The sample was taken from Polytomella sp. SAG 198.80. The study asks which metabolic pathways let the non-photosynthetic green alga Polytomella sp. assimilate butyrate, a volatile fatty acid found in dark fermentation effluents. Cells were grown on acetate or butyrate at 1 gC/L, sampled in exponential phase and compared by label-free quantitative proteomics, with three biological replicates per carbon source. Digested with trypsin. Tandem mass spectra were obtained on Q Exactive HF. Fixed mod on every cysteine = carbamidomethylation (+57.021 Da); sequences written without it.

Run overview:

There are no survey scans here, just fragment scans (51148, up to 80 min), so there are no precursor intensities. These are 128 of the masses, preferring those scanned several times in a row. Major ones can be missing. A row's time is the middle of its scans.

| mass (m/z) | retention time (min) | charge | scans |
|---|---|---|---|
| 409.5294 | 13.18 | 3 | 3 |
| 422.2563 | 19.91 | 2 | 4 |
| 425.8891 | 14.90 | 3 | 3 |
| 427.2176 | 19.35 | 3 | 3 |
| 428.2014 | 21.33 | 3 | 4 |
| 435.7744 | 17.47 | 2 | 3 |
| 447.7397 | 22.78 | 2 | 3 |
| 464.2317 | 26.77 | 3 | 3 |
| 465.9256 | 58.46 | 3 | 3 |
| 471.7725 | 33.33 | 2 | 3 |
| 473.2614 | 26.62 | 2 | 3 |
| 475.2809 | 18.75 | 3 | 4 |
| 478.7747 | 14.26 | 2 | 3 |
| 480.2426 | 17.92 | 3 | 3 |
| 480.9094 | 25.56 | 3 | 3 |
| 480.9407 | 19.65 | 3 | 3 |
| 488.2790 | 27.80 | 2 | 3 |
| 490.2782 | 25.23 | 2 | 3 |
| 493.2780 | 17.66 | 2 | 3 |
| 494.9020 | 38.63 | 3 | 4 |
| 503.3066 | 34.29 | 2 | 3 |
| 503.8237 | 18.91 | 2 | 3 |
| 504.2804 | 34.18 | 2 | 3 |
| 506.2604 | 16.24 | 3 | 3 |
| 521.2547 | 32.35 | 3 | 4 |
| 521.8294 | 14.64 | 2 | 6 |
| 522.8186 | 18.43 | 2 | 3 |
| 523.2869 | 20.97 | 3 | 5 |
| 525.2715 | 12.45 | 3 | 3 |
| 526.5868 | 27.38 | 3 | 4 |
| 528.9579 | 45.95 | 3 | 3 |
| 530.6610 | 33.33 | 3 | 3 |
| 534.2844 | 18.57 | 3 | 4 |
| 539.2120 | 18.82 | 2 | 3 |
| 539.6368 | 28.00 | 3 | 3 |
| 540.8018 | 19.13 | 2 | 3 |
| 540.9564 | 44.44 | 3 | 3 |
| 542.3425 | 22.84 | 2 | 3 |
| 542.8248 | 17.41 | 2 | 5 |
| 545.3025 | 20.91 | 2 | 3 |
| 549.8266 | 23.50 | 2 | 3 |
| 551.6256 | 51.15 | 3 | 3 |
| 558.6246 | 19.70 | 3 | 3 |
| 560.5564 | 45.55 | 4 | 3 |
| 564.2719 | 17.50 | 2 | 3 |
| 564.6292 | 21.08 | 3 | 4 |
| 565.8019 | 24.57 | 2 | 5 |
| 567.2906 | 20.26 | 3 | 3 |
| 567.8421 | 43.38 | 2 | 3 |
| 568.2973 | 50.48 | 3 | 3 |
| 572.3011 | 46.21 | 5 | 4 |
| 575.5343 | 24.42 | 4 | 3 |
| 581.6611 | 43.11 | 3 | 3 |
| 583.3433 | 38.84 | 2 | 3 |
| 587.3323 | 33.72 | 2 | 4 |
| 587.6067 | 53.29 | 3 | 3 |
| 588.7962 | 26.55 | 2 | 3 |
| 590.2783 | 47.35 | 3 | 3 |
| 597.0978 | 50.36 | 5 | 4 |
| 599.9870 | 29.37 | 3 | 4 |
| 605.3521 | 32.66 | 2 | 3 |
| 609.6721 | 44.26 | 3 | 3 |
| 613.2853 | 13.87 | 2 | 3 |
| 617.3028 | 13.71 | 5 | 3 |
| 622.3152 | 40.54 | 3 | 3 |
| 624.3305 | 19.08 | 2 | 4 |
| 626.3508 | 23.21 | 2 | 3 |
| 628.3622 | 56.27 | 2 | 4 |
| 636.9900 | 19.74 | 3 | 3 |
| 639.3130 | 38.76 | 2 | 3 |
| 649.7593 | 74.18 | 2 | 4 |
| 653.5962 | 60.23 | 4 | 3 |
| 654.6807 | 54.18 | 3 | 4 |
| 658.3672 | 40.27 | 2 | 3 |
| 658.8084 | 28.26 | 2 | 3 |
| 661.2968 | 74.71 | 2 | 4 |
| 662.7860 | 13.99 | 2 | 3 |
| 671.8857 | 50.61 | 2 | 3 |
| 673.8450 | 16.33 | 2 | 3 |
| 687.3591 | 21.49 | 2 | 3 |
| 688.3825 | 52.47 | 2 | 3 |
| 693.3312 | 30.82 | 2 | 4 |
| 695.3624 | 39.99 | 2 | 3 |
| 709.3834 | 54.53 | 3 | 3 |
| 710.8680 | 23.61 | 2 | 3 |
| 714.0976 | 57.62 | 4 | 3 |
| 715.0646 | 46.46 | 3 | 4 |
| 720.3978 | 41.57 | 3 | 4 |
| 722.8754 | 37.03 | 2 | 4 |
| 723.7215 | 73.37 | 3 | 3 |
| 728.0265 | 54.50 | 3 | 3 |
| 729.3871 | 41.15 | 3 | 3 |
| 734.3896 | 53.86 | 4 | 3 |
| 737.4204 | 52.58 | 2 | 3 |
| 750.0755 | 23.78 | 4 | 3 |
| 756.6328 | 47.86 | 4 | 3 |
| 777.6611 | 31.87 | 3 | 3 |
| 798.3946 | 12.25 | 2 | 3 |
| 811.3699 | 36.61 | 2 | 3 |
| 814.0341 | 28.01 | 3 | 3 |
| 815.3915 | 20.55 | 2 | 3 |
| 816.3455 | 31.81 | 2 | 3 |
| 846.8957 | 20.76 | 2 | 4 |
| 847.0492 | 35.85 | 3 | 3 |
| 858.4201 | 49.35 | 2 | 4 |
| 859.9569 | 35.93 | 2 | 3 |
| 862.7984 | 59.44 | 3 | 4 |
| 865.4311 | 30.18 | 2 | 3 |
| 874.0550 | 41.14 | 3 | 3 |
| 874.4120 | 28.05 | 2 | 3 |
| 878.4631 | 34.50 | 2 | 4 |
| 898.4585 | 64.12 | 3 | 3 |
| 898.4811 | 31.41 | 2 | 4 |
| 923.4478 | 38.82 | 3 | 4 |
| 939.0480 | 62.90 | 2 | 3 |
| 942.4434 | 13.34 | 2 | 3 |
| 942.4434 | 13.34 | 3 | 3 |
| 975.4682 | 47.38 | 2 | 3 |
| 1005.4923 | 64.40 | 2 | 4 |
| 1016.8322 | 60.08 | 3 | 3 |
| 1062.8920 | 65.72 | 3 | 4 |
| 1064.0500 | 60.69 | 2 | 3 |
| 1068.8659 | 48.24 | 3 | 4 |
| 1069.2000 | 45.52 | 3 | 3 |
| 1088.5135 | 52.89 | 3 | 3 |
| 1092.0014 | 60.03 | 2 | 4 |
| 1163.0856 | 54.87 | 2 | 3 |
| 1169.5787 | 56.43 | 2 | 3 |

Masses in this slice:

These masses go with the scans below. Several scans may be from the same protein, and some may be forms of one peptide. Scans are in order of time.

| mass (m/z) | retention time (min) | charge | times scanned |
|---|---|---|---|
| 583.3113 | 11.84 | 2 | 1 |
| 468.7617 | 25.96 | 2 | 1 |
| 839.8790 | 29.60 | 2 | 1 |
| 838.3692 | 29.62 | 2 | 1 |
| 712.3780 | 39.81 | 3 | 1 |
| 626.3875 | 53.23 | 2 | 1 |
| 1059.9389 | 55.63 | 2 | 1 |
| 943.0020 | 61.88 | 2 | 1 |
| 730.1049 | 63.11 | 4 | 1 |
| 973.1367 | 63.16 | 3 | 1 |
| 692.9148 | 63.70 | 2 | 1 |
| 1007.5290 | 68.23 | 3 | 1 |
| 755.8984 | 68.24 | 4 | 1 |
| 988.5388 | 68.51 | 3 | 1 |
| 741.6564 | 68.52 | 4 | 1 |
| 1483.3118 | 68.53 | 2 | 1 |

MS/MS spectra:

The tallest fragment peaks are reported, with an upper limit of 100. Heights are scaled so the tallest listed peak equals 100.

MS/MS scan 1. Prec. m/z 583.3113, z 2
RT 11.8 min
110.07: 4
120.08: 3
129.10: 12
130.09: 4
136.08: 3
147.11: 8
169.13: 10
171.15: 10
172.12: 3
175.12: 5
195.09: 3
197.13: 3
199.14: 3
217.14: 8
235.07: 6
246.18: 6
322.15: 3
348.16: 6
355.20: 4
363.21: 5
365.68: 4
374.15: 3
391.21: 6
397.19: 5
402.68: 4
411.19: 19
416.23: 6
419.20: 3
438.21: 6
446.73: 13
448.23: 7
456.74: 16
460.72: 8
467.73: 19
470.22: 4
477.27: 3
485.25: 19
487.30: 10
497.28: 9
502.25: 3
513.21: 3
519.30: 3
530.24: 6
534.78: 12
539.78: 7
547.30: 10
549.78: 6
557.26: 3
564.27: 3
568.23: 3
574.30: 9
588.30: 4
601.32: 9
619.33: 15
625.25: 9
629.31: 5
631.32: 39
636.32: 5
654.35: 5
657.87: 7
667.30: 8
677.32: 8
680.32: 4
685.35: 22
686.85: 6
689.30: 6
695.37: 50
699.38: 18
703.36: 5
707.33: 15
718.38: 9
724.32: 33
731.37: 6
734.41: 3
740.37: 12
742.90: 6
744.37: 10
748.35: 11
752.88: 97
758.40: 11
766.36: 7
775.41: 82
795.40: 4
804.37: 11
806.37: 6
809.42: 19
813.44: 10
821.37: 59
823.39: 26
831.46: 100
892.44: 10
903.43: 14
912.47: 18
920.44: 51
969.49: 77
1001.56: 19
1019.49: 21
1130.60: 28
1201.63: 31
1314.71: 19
What each peak is: y1 147.11, y2 246.18, y5 619.33, y7 775.41, y8 912.47, y8^2 456.74, y9 969.49, y9^2 485.25, y10^2 534.78, b2 197.13, b4 391.21, b5 448.23, b6 547.30, b7 707.33, b8 821.37, b8^2 411.19, b9 920.44, b9^2 460.72, y1-H2O 129.10, y1-NH3 130.09, b8-NH3^2 402.68, a2 169.13, a4 363.21, a6 519.30, precursor-H2O^2 574.30, internal VCN 374.15, imm. H 110.07
ID: PVGHGVCNVVK
Probability: 0.99
Other possibilities: n/a
From: Plastid triose phosphate/phosphate translocator (A6XGR6, Polytomella parva)

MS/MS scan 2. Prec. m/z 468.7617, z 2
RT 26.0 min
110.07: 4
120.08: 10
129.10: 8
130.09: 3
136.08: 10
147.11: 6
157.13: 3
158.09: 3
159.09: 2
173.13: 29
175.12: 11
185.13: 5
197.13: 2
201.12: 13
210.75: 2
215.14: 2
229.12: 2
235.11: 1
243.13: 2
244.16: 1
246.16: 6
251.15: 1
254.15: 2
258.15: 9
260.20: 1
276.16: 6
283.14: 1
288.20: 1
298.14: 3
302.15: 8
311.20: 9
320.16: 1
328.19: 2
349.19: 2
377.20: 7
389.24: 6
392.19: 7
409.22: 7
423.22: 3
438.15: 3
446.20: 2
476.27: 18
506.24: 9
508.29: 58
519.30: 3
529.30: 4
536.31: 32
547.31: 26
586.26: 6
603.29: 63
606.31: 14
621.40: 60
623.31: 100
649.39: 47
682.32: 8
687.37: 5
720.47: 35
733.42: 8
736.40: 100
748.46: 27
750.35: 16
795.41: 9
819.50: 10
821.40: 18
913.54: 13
What each peak is: y1 175.12, y2 246.16, y3 409.22, y4 508.29, y5 623.31, y6 736.40, b2 201.12, y1-NH3 158.09, y3-NH3 392.19, a2 173.13, internal IDV 328.19, imm. Y 136.08
ID: SLIDVYAR
Probability: 0.99
Other possibilities: n/a
From: CBS domain-containing protein (PPAR00522_LOCUS7552, A0A7S0YE05, Polytomella parva)

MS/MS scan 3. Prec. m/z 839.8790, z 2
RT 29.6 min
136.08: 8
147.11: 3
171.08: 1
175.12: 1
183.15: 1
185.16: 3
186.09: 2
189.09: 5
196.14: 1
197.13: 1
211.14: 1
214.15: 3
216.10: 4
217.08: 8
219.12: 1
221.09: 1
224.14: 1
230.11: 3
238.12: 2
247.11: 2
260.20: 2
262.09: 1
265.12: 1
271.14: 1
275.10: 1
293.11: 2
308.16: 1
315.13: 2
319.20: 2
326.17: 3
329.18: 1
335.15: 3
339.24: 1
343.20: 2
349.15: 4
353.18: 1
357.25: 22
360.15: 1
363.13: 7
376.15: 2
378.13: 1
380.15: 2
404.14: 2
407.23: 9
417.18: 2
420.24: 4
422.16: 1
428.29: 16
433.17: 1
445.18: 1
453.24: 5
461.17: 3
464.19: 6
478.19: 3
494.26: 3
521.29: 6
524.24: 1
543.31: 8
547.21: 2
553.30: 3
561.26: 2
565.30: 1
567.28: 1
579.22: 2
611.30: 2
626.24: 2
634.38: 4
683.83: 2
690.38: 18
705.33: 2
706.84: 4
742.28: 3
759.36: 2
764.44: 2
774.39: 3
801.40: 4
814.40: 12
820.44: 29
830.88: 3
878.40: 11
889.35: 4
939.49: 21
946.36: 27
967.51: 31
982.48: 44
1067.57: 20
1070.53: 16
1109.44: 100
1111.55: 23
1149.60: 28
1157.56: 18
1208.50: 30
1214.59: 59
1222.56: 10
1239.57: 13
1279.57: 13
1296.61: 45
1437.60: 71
What each peak is: y1 147.11, y2 260.20, y3 357.25, y4 428.29, y5 543.31, y6 690.38, y8 982.48, y10 1239.57, y11 1296.61, b2 217.08, b3 380.15, y3-H2O 339.24, y7-H2O 801.40, y10-NH3 1222.56, y11-NH3 1279.57, b5-H2O 547.21, a2 189.09, internal GQE 315.13, internal YGQ 349.15, internal EYGQ 478.19, imm. Y 136.08
ID: SEYGQEYEFDAPLK via the M+3 peak
Probability: 0.99
Other possibilities: n/a
From: Protease Do-like PDZ domain-containing protein (PPAR00522_LOCUS5740, A0A7S0YCR3, Polytomella parva)

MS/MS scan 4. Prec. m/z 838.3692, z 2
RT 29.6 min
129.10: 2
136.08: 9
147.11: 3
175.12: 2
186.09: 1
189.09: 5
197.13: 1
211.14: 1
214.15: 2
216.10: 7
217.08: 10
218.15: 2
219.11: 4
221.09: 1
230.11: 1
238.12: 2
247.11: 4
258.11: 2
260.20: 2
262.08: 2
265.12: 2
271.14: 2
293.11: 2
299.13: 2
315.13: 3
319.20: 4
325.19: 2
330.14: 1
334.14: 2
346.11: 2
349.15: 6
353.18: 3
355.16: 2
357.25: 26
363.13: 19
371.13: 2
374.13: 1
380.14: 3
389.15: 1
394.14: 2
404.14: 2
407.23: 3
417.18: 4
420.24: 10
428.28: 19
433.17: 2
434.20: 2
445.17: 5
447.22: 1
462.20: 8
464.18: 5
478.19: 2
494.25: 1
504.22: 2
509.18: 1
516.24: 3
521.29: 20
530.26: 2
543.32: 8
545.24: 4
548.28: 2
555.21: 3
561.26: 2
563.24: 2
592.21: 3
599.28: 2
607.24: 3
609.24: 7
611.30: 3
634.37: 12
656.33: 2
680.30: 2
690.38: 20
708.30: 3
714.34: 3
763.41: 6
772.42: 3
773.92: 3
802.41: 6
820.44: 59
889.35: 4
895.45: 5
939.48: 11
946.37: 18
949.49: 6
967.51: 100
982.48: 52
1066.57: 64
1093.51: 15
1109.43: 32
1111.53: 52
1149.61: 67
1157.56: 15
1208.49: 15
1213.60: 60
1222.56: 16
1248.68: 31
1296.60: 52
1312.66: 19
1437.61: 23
What each peak is: y1 147.11, y2 260.20, y3 357.25, y4 428.28, y5 543.32, y6 690.38, y8 982.48, y9 1111.53, y11 1296.60, b2 217.08, b3 380.14, y1-H2O 129.10, y9-H2O 1093.51, y10-NH3 1222.56, a2 189.09, internal GQE 315.13, internal FDA 334.14, internal YGQ 349.15, internal EYGQ 478.19, imm. Y 136.08
ID: SEYGQEYEFDAPLK
Probability: 0.90
Other possibilities: n/a
From: Protease Do-like PDZ domain-containing protein (PPAR00522_LOCUS5740, A0A7S0YCR3, Polytomella parva)
Another precursor seems to contribute: TNM[+15.9949]VM[+15.9949]VFGEITTTAK (2+), giving b2 216.10, y2 218.15, y3 319.20, b3 363.13, y4 420.24, b4 462.20, y5 521.29, b5 609.24, y6 634.37, b6 708.30, y8 820.44, y9 967.51, y10 1066.57

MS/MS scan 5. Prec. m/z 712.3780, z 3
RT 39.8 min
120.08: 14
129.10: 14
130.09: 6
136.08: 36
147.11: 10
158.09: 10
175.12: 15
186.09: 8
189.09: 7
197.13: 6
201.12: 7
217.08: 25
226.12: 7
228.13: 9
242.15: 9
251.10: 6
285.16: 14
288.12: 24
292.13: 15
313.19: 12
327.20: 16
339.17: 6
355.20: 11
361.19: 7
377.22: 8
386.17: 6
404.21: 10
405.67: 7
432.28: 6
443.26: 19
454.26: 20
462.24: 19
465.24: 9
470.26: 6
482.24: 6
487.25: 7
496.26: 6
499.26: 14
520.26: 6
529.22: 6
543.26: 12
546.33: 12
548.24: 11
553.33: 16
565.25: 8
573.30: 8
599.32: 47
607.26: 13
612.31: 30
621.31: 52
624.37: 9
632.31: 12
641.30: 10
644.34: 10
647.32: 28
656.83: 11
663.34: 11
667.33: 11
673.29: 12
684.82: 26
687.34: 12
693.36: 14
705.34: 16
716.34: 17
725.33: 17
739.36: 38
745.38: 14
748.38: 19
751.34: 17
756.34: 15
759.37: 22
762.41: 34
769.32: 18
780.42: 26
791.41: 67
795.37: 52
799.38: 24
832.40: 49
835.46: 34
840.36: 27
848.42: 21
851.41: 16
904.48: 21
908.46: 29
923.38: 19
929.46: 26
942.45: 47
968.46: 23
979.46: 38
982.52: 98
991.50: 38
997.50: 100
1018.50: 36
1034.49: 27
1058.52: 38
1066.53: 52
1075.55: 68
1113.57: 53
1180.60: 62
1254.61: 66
What each peak is: y1 147.11, y4 432.28, y5 546.33, y7 791.41, y8 904.48, y10 1075.55, b2 197.13, b4 355.20, b5 454.26, b6 553.33, b7 624.37, y1-H2O 129.10, y1-NH3 130.09, y10-NH3 1058.52, b9-H2O 780.42, imm. Y 136.08
ID: VPASVVASSYVGNINMNSVVK
Probability: 0.99
Other possibilities: n/a
From: Protease Do-like PDZ domain-containing protein (PPAR00522_LOCUS5740, A0A7S0YCR3, Polytomella parva)

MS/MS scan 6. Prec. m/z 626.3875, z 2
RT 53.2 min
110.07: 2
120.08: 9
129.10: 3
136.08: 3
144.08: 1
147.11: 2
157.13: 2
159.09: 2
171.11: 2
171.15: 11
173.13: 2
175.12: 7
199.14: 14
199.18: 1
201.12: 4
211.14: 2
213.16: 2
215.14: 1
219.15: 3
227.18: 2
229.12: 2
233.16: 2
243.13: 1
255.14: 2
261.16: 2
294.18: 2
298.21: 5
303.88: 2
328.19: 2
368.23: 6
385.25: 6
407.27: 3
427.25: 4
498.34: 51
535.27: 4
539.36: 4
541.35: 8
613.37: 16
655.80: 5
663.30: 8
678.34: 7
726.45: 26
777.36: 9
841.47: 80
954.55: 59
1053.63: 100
What each peak is: y1 175.12, y3 385.25, y4 498.34, y5 613.37, y6 726.45, y7 841.47, y8 954.55, y9 1053.63, b2 199.14, b3 298.21, y3-NH3 368.23, a2 171.15, internal LD-CO 201.12, internal LP 211.14, internal VL 213.16, internal LD 229.12, internal VLD 328.19, internal VVLD 427.25
ID: VVVLDIDLPIR
Probability: 0.99
Other possibilities: n/a
From: CBS domain-containing protein (PPAR00522_LOCUS7552, A0A7S0YE05, Polytomella parva)

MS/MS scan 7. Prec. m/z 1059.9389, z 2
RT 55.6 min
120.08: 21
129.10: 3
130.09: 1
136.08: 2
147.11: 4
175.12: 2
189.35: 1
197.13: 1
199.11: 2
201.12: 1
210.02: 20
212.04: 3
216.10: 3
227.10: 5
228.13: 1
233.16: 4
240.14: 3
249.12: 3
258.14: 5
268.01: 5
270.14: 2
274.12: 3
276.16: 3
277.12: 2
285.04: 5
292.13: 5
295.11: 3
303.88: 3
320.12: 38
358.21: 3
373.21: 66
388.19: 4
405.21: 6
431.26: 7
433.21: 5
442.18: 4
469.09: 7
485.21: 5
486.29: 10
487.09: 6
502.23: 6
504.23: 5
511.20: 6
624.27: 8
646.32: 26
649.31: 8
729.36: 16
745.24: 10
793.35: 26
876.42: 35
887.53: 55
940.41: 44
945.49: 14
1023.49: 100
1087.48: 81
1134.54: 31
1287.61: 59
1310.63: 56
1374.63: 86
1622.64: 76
What each peak is: no ion series assigned
ID: unidentified

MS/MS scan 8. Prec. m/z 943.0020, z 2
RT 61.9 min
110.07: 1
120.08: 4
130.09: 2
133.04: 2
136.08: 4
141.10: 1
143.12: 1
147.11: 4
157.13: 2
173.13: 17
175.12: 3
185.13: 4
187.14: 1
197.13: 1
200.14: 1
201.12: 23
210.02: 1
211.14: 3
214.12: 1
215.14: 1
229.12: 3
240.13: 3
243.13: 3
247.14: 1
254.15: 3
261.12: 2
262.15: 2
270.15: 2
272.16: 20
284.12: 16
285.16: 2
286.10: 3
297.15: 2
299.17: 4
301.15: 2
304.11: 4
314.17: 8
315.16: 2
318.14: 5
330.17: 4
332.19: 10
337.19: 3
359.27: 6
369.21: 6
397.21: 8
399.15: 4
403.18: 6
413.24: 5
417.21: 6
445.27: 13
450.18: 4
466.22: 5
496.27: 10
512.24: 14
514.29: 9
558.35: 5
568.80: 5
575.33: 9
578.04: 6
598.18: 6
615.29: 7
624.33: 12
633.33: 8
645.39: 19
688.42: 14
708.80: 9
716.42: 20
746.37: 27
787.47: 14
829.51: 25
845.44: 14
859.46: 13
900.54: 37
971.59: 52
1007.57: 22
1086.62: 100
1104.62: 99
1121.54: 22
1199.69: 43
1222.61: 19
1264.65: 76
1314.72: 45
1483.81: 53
What each peak is: y1 147.11, y4 332.19, y5 445.27, y6 558.35, y7 645.39, y8 716.42, y9 829.51, y10 900.54, y11 971.59, y12 1086.62, y13 1199.69, y14 1314.72, b2 201.12, b4 403.18, y1-NH3 130.09, y2-H2O 200.14, y4-NH3 315.16, b3-H2O 270.15, b13-H2O 1222.61, a2 173.13, internal AL-CO 157.13, internal AL 185.13, internal DI 229.12, internal LAS-H2O 254.15, internal LAS 272.16, internal DPA 284.12, internal TSD-H2O 286.10, internal LGGA 299.17, internal TSD 304.11, internal PADI 397.21, internal DPAD 399.15, internal PADID 512.24
ID: VTSDPADIDAALASILGGAK
Probability: 0.99
Other possibilities: n/a
From: Protease Do-like PDZ domain-containing protein (PPAR00522_LOCUS5740, A0A7S0YCR3, Polytomella parva)

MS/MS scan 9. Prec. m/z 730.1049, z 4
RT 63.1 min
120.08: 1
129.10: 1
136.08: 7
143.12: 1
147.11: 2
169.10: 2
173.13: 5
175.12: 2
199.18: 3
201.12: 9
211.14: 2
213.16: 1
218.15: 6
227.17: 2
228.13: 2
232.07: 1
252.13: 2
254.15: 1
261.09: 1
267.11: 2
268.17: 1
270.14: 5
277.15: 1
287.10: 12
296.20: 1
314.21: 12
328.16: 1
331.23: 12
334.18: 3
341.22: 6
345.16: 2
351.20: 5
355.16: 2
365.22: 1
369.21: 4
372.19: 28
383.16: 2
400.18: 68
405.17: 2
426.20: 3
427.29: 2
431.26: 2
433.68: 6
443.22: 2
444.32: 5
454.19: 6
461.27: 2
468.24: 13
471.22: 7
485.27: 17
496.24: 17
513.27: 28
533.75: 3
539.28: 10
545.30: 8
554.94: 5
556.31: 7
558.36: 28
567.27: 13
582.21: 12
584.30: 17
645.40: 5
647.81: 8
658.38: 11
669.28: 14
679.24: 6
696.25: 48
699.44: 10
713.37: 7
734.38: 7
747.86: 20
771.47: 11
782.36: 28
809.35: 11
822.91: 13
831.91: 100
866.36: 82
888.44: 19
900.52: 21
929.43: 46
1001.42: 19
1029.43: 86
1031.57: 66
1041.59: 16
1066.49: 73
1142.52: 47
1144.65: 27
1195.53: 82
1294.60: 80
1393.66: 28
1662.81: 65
What each peak is: y1 175.12, y5 669.28, y6 782.36, y7 929.43, y8 1066.49, y8^2 533.75, y9 1195.53, y10 1294.60, y10^2 647.81, y11 1393.66, y12^2 747.86, y14 1662.81, y14^2 831.91, y14^3 554.94, y15^2 888.44, b2 267.11, b5 582.21, b6 696.25, b7 809.35, b7^2 405.17, b8 866.36, b8^2 433.68, b9 1029.43, b10 1142.52, y14-H2O^2 822.91, b6-NH3 679.24, a9 1001.42, internal PA 169.10, internal TV-CO 173.13, internal II-CO 199.18, internal TV 201.12, internal IP 211.14, internal II 227.17, internal NI 228.13, internal PAT-H2O 252.13, internal PAT 270.14, internal YI 277.15, internal IGY 334.18, internal PATV 369.21, imm. F 120.08, imm. Y 136.08
ID: HEDAENIGYIIPATVVEHFISDYER
Probability: 0.99
Other possibilities: n/a
From: Protease Do-like PDZ domain-containing protein (PPAR00522_LOCUS5740, A0A7S0YCR3, Polytomella parva)

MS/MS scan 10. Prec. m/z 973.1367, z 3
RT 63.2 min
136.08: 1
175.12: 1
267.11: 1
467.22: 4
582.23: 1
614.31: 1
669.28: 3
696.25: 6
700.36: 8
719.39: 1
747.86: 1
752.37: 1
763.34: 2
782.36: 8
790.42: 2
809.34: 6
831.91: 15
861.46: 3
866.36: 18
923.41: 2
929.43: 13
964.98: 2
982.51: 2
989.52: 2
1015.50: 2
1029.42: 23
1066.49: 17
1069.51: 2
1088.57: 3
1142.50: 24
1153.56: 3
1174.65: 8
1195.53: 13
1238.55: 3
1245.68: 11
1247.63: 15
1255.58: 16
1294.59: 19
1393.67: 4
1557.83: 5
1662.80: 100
Same neutral mass as scan 9, in a different charge state and at about the same time. Shared peaks include scan 9's y7, y8, y9, y10, y11, y12^2, y14 and y14^2.
What each peak is: y1 175.12, y3 467.22, y5 669.28, y6 782.36, y7 929.43, y8 1066.49, y9 1195.53, y10 1294.59, y11 1393.67, y12^2 747.86, y14 1662.80, y14^2 831.91, b2 267.11, b5 582.23, b6 696.25, b7 809.34, b8 866.36, b9 1029.42, b10 1142.50, b11 1255.58, b11-NH3 1238.55, imm. Y 136.08
ID: HEDAENIGYIIPATVVEHFISDYER
Probability: 0.99
Other possibilities: n/a
From: Protease Do-like PDZ domain-containing protein (PPAR00522_LOCUS5740, A0A7S0YCR3, Polytomella parva)

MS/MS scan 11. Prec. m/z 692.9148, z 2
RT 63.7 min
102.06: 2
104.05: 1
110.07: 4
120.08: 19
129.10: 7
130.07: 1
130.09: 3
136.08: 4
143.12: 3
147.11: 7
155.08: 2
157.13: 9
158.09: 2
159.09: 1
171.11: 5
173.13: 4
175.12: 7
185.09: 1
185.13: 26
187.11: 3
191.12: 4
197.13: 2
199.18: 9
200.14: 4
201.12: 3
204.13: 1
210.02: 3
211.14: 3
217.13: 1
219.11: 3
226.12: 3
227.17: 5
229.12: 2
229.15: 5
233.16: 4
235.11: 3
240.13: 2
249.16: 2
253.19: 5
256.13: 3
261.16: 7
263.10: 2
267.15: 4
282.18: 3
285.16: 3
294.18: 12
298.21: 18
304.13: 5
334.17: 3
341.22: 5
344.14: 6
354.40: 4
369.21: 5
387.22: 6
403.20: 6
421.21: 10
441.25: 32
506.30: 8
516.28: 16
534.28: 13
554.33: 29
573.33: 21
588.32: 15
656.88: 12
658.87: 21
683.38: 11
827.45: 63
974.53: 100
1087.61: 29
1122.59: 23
What each peak is: y1 147.11, y2 294.18, y3 441.25, y4 554.33, y7 827.45, y8 974.53, y9 1087.61, b2 185.13, b3 298.21, y1-H2O 129.10, y1-NH3 130.09, a2 157.13, internal SV 187.11, internal II-CO 199.18, internal II 227.17, internal IF-CO 233.16, internal FS 235.11, internal IF 261.16, internal SSVI 387.22, internal FSSV 421.21, imm. F 120.08
ID: IAIIFSSVIFFK
Probability: 0.99
Other possibilities: n/a
From: Plastid triose phosphate/phosphate translocator (A6XGR6, Polytomella parva)

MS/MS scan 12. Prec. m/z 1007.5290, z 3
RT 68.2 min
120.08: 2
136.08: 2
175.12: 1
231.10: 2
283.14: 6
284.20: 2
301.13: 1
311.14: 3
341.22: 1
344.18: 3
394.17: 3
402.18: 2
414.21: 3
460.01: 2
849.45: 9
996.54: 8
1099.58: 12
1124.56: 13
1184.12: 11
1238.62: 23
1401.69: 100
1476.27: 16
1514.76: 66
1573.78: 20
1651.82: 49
What each peak is: y1 175.12, y7 849.45, y8 996.54, y9 1124.56, y10 1238.62, y11 1401.69, y12 1514.76, y13 1651.82, y20^2 1184.12, b2 311.14, b3-H2O 394.17, a2 283.14, internal TE 231.10, internal LVA 284.20, internal AVGL 341.22, internal TEL 344.18, internal LYH 414.21, imm. F 120.08, imm. Y 136.08
ID: FYTELVAVGLLYHLYNQFAFNTLQR
Probability: 0.90
Other possibilities: n/a
From: Plastid triose phosphate/phosphate translocator (A6XGR6, Polytomella parva)

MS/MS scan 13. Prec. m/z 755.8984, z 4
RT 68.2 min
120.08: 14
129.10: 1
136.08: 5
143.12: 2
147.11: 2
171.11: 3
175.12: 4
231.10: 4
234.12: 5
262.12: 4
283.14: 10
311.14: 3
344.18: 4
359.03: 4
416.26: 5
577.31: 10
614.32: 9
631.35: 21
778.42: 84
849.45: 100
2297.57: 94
Same neutral mass as scan 12, in a different charge state and at about the same time. Shared peaks include that scan's b2, y1 and y7.
What each peak is: y1 175.12, y3 416.26, y5 631.35, y6 778.42, y7 849.45, b2 311.14, y5-NH3 614.32, a2 283.14, internal VA-CO 143.12, internal VA 171.11, internal TE 231.10, internal FN-CO 234.12, internal FN 262.12, internal TEL 344.18, imm. F 120.08, imm. Y 136.08
ID: FYTELVAVGLLYHLYNQFAFNTLQR
Probability: 0.90
Other possibilities: n/a
From: Plastid triose phosphate/phosphate translocator (A6XGR6, Polytomella parva)

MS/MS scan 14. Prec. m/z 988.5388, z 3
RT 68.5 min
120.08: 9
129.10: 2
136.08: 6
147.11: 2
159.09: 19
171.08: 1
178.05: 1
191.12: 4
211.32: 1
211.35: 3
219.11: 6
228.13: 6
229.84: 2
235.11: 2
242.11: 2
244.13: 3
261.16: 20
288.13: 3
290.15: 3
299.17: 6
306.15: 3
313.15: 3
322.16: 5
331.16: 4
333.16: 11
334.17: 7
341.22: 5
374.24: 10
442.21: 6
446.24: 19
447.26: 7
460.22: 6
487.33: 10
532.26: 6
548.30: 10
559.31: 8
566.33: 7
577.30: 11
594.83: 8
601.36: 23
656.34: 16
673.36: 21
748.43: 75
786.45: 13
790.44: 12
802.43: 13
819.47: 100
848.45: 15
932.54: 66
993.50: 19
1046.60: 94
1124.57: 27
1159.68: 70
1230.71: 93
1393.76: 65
What each peak is: y1 147.11, y2 261.16, y3 374.24, y4 487.33, y5 601.36, y6 748.43, y7 819.47, y8 932.54, y9 1046.60, y10 1159.68, y11 1230.71, y12 1393.76, y13^2 790.44, b2 219.11, b3 306.15, b6 577.30, b9 848.45, y1-H2O 129.10, y2-NH3 244.13, y7-NH3 802.43, b3-H2O 288.13, b5-H2O 460.22, b10-H2O 993.50, a2 191.12, internal LN 228.13, internal YA 235.11, internal ALN 299.17, internal ASTA 331.16, internal AFN 333.16, internal LNI 341.22, internal NIAF 446.24, internal LGYI 447.26, imm. F 120.08, imm. Y 136.08, imm. W 159.09
ID: FASTAVTLGYILFWYALNIAFNLLNK
Probability: 0.99
Other possibilities: n/a
From: Plastid triose phosphate/phosphate translocator (A6XGR6, Polytomella parva)

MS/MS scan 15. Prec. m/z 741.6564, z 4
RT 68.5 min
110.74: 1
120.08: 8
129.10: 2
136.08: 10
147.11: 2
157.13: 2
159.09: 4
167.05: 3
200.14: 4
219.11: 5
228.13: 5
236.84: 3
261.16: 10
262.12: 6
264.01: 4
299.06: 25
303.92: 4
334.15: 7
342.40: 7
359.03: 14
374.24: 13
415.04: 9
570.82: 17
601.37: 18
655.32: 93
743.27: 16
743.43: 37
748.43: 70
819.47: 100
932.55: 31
The same neutral mass as scan 14, in a different charge state and at about the same time. The peaks in common include that scan's b2, y1, y2, y3, y5, y6, y7 and y8.
What each peak is: y1 147.11, y2 261.16, y3 374.24, y5 601.37, y6 748.43, y7 819.47, y8 932.55, b2 219.11, y1-H2O 129.10, internal LN-CO 200.14, internal LN 228.13, internal FW 334.15, imm. F 120.08, imm. Y 136.08, imm. W 159.09
ID: FASTAVTLGYILFWYALNIAFNLLNK
Probability: 0.90
Other possibilities: n/a
From: Plastid triose phosphate/phosphate translocator (A6XGR6, Polytomella parva)

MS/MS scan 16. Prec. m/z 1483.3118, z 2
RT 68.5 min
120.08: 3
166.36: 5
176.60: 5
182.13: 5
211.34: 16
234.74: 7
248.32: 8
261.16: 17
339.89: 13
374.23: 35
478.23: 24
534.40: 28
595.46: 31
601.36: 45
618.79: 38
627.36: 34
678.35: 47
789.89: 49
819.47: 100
What each peak is: y2 261.16, y3 374.23, y5 601.36, y7 819.47, b5 478.23, b7 678.35, imm. F 120.08
ID: FASTAVTLGYILFWYALNIAFNLLNK via the M+2 peak
Probability: 0.60
Other possibilities: n/a
From: Plastid triose phosphate/phosphate translocator (A6XGR6, Polytomella parva), if the peptide is right

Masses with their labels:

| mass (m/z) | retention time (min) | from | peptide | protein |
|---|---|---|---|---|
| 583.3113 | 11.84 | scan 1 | PVGHGVCNVVK | Plastid triose phosphate/phosphate translocator (A6XGR6) |
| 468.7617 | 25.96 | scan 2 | SLIDVYAR | CBS domain-containing protein (A0A7S0YE05) |
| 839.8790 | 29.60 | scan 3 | SEYGQEYEFDAPLK via the M+3 peak | Protease Do-like PDZ domain-containing protein (A0A7S0YCR3) |
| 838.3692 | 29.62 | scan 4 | SEYGQEYEFDAPLK | Protease Do-like PDZ domain-containing protein (A0A7S0YCR3) |
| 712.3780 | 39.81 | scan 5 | VPASVVASSYVGNINMNSVVK | Protease Do-like PDZ domain-containing protein (A0A7S0YCR3) |
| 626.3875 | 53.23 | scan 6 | VVVLDIDLPIR | CBS domain-containing protein (A0A7S0YE05) |
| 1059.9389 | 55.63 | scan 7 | unlabelled | - |
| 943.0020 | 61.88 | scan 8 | VTSDPADIDAALASILGGAK | Protease Do-like PDZ domain-containing protein (A0A7S0YCR3) |
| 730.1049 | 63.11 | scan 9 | HEDAENIGYIIPATVVEHFISDYER | Protease Do-like PDZ domain-containing protein (A0A7S0YCR3) |
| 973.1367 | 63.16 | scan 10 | HEDAENIGYIIPATVVEHFISDYER | Protease Do-like PDZ domain-containing protein (A0A7S0YCR3) |
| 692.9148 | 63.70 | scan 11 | IAIIFSSVIFFK | Plastid triose phosphate/phosphate translocator (A6XGR6) |
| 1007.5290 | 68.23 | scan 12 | FYTELVAVGLLYHLYNQFAFNTLQR | Plastid triose phosphate/phosphate translocator (A6XGR6) |
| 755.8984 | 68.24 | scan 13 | FYTELVAVGLLYHLYNQFAFNTLQR | Plastid triose phosphate/phosphate translocator (A6XGR6) |
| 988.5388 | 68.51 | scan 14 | FASTAVTLGYILFWYALNIAFNLLNK | Plastid triose phosphate/phosphate translocator (A6XGR6) |
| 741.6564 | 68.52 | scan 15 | FASTAVTLGYILFWYALNIAFNLLNK | Plastid triose phosphate/phosphate translocator (A6XGR6) |
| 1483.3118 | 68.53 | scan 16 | FASTAVTLGYILFWYALNIAFNLLNK via the M+2 peak (uncertain) | Plastid triose phosphate/phosphate translocator (A6XGR6), if the peptide is right |

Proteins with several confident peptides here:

- Scans 1, 11, 12, 13, 14 and 15: 4 peptides of Plastid triose phosphate/phosphate translocator (A6XGR6, Polytomella parva). These scans cover residues 83-108, 306-330, 333-343 and 345-356 of its 387 residues. Scan 16 may belong here too.
- Scans 2 and 6: 2 peptides of CBS domain-containing protein (PPAR00522_LOCUS7552, A0A7S0YE05, Polytomella parva). These scans cover residues 256-266 and 490-497 of its 646 residues.
- Scans 3, 4, 5, 8, 9 and 10: 4 peptides of Protease Do-like PDZ domain-containing protein (PPAR00522_LOCUS5740, A0A7S0YCR3, Polytomella parva). These scans cover residues 86-105, 110-130, 299-323 and 469-482 of its 571 residues.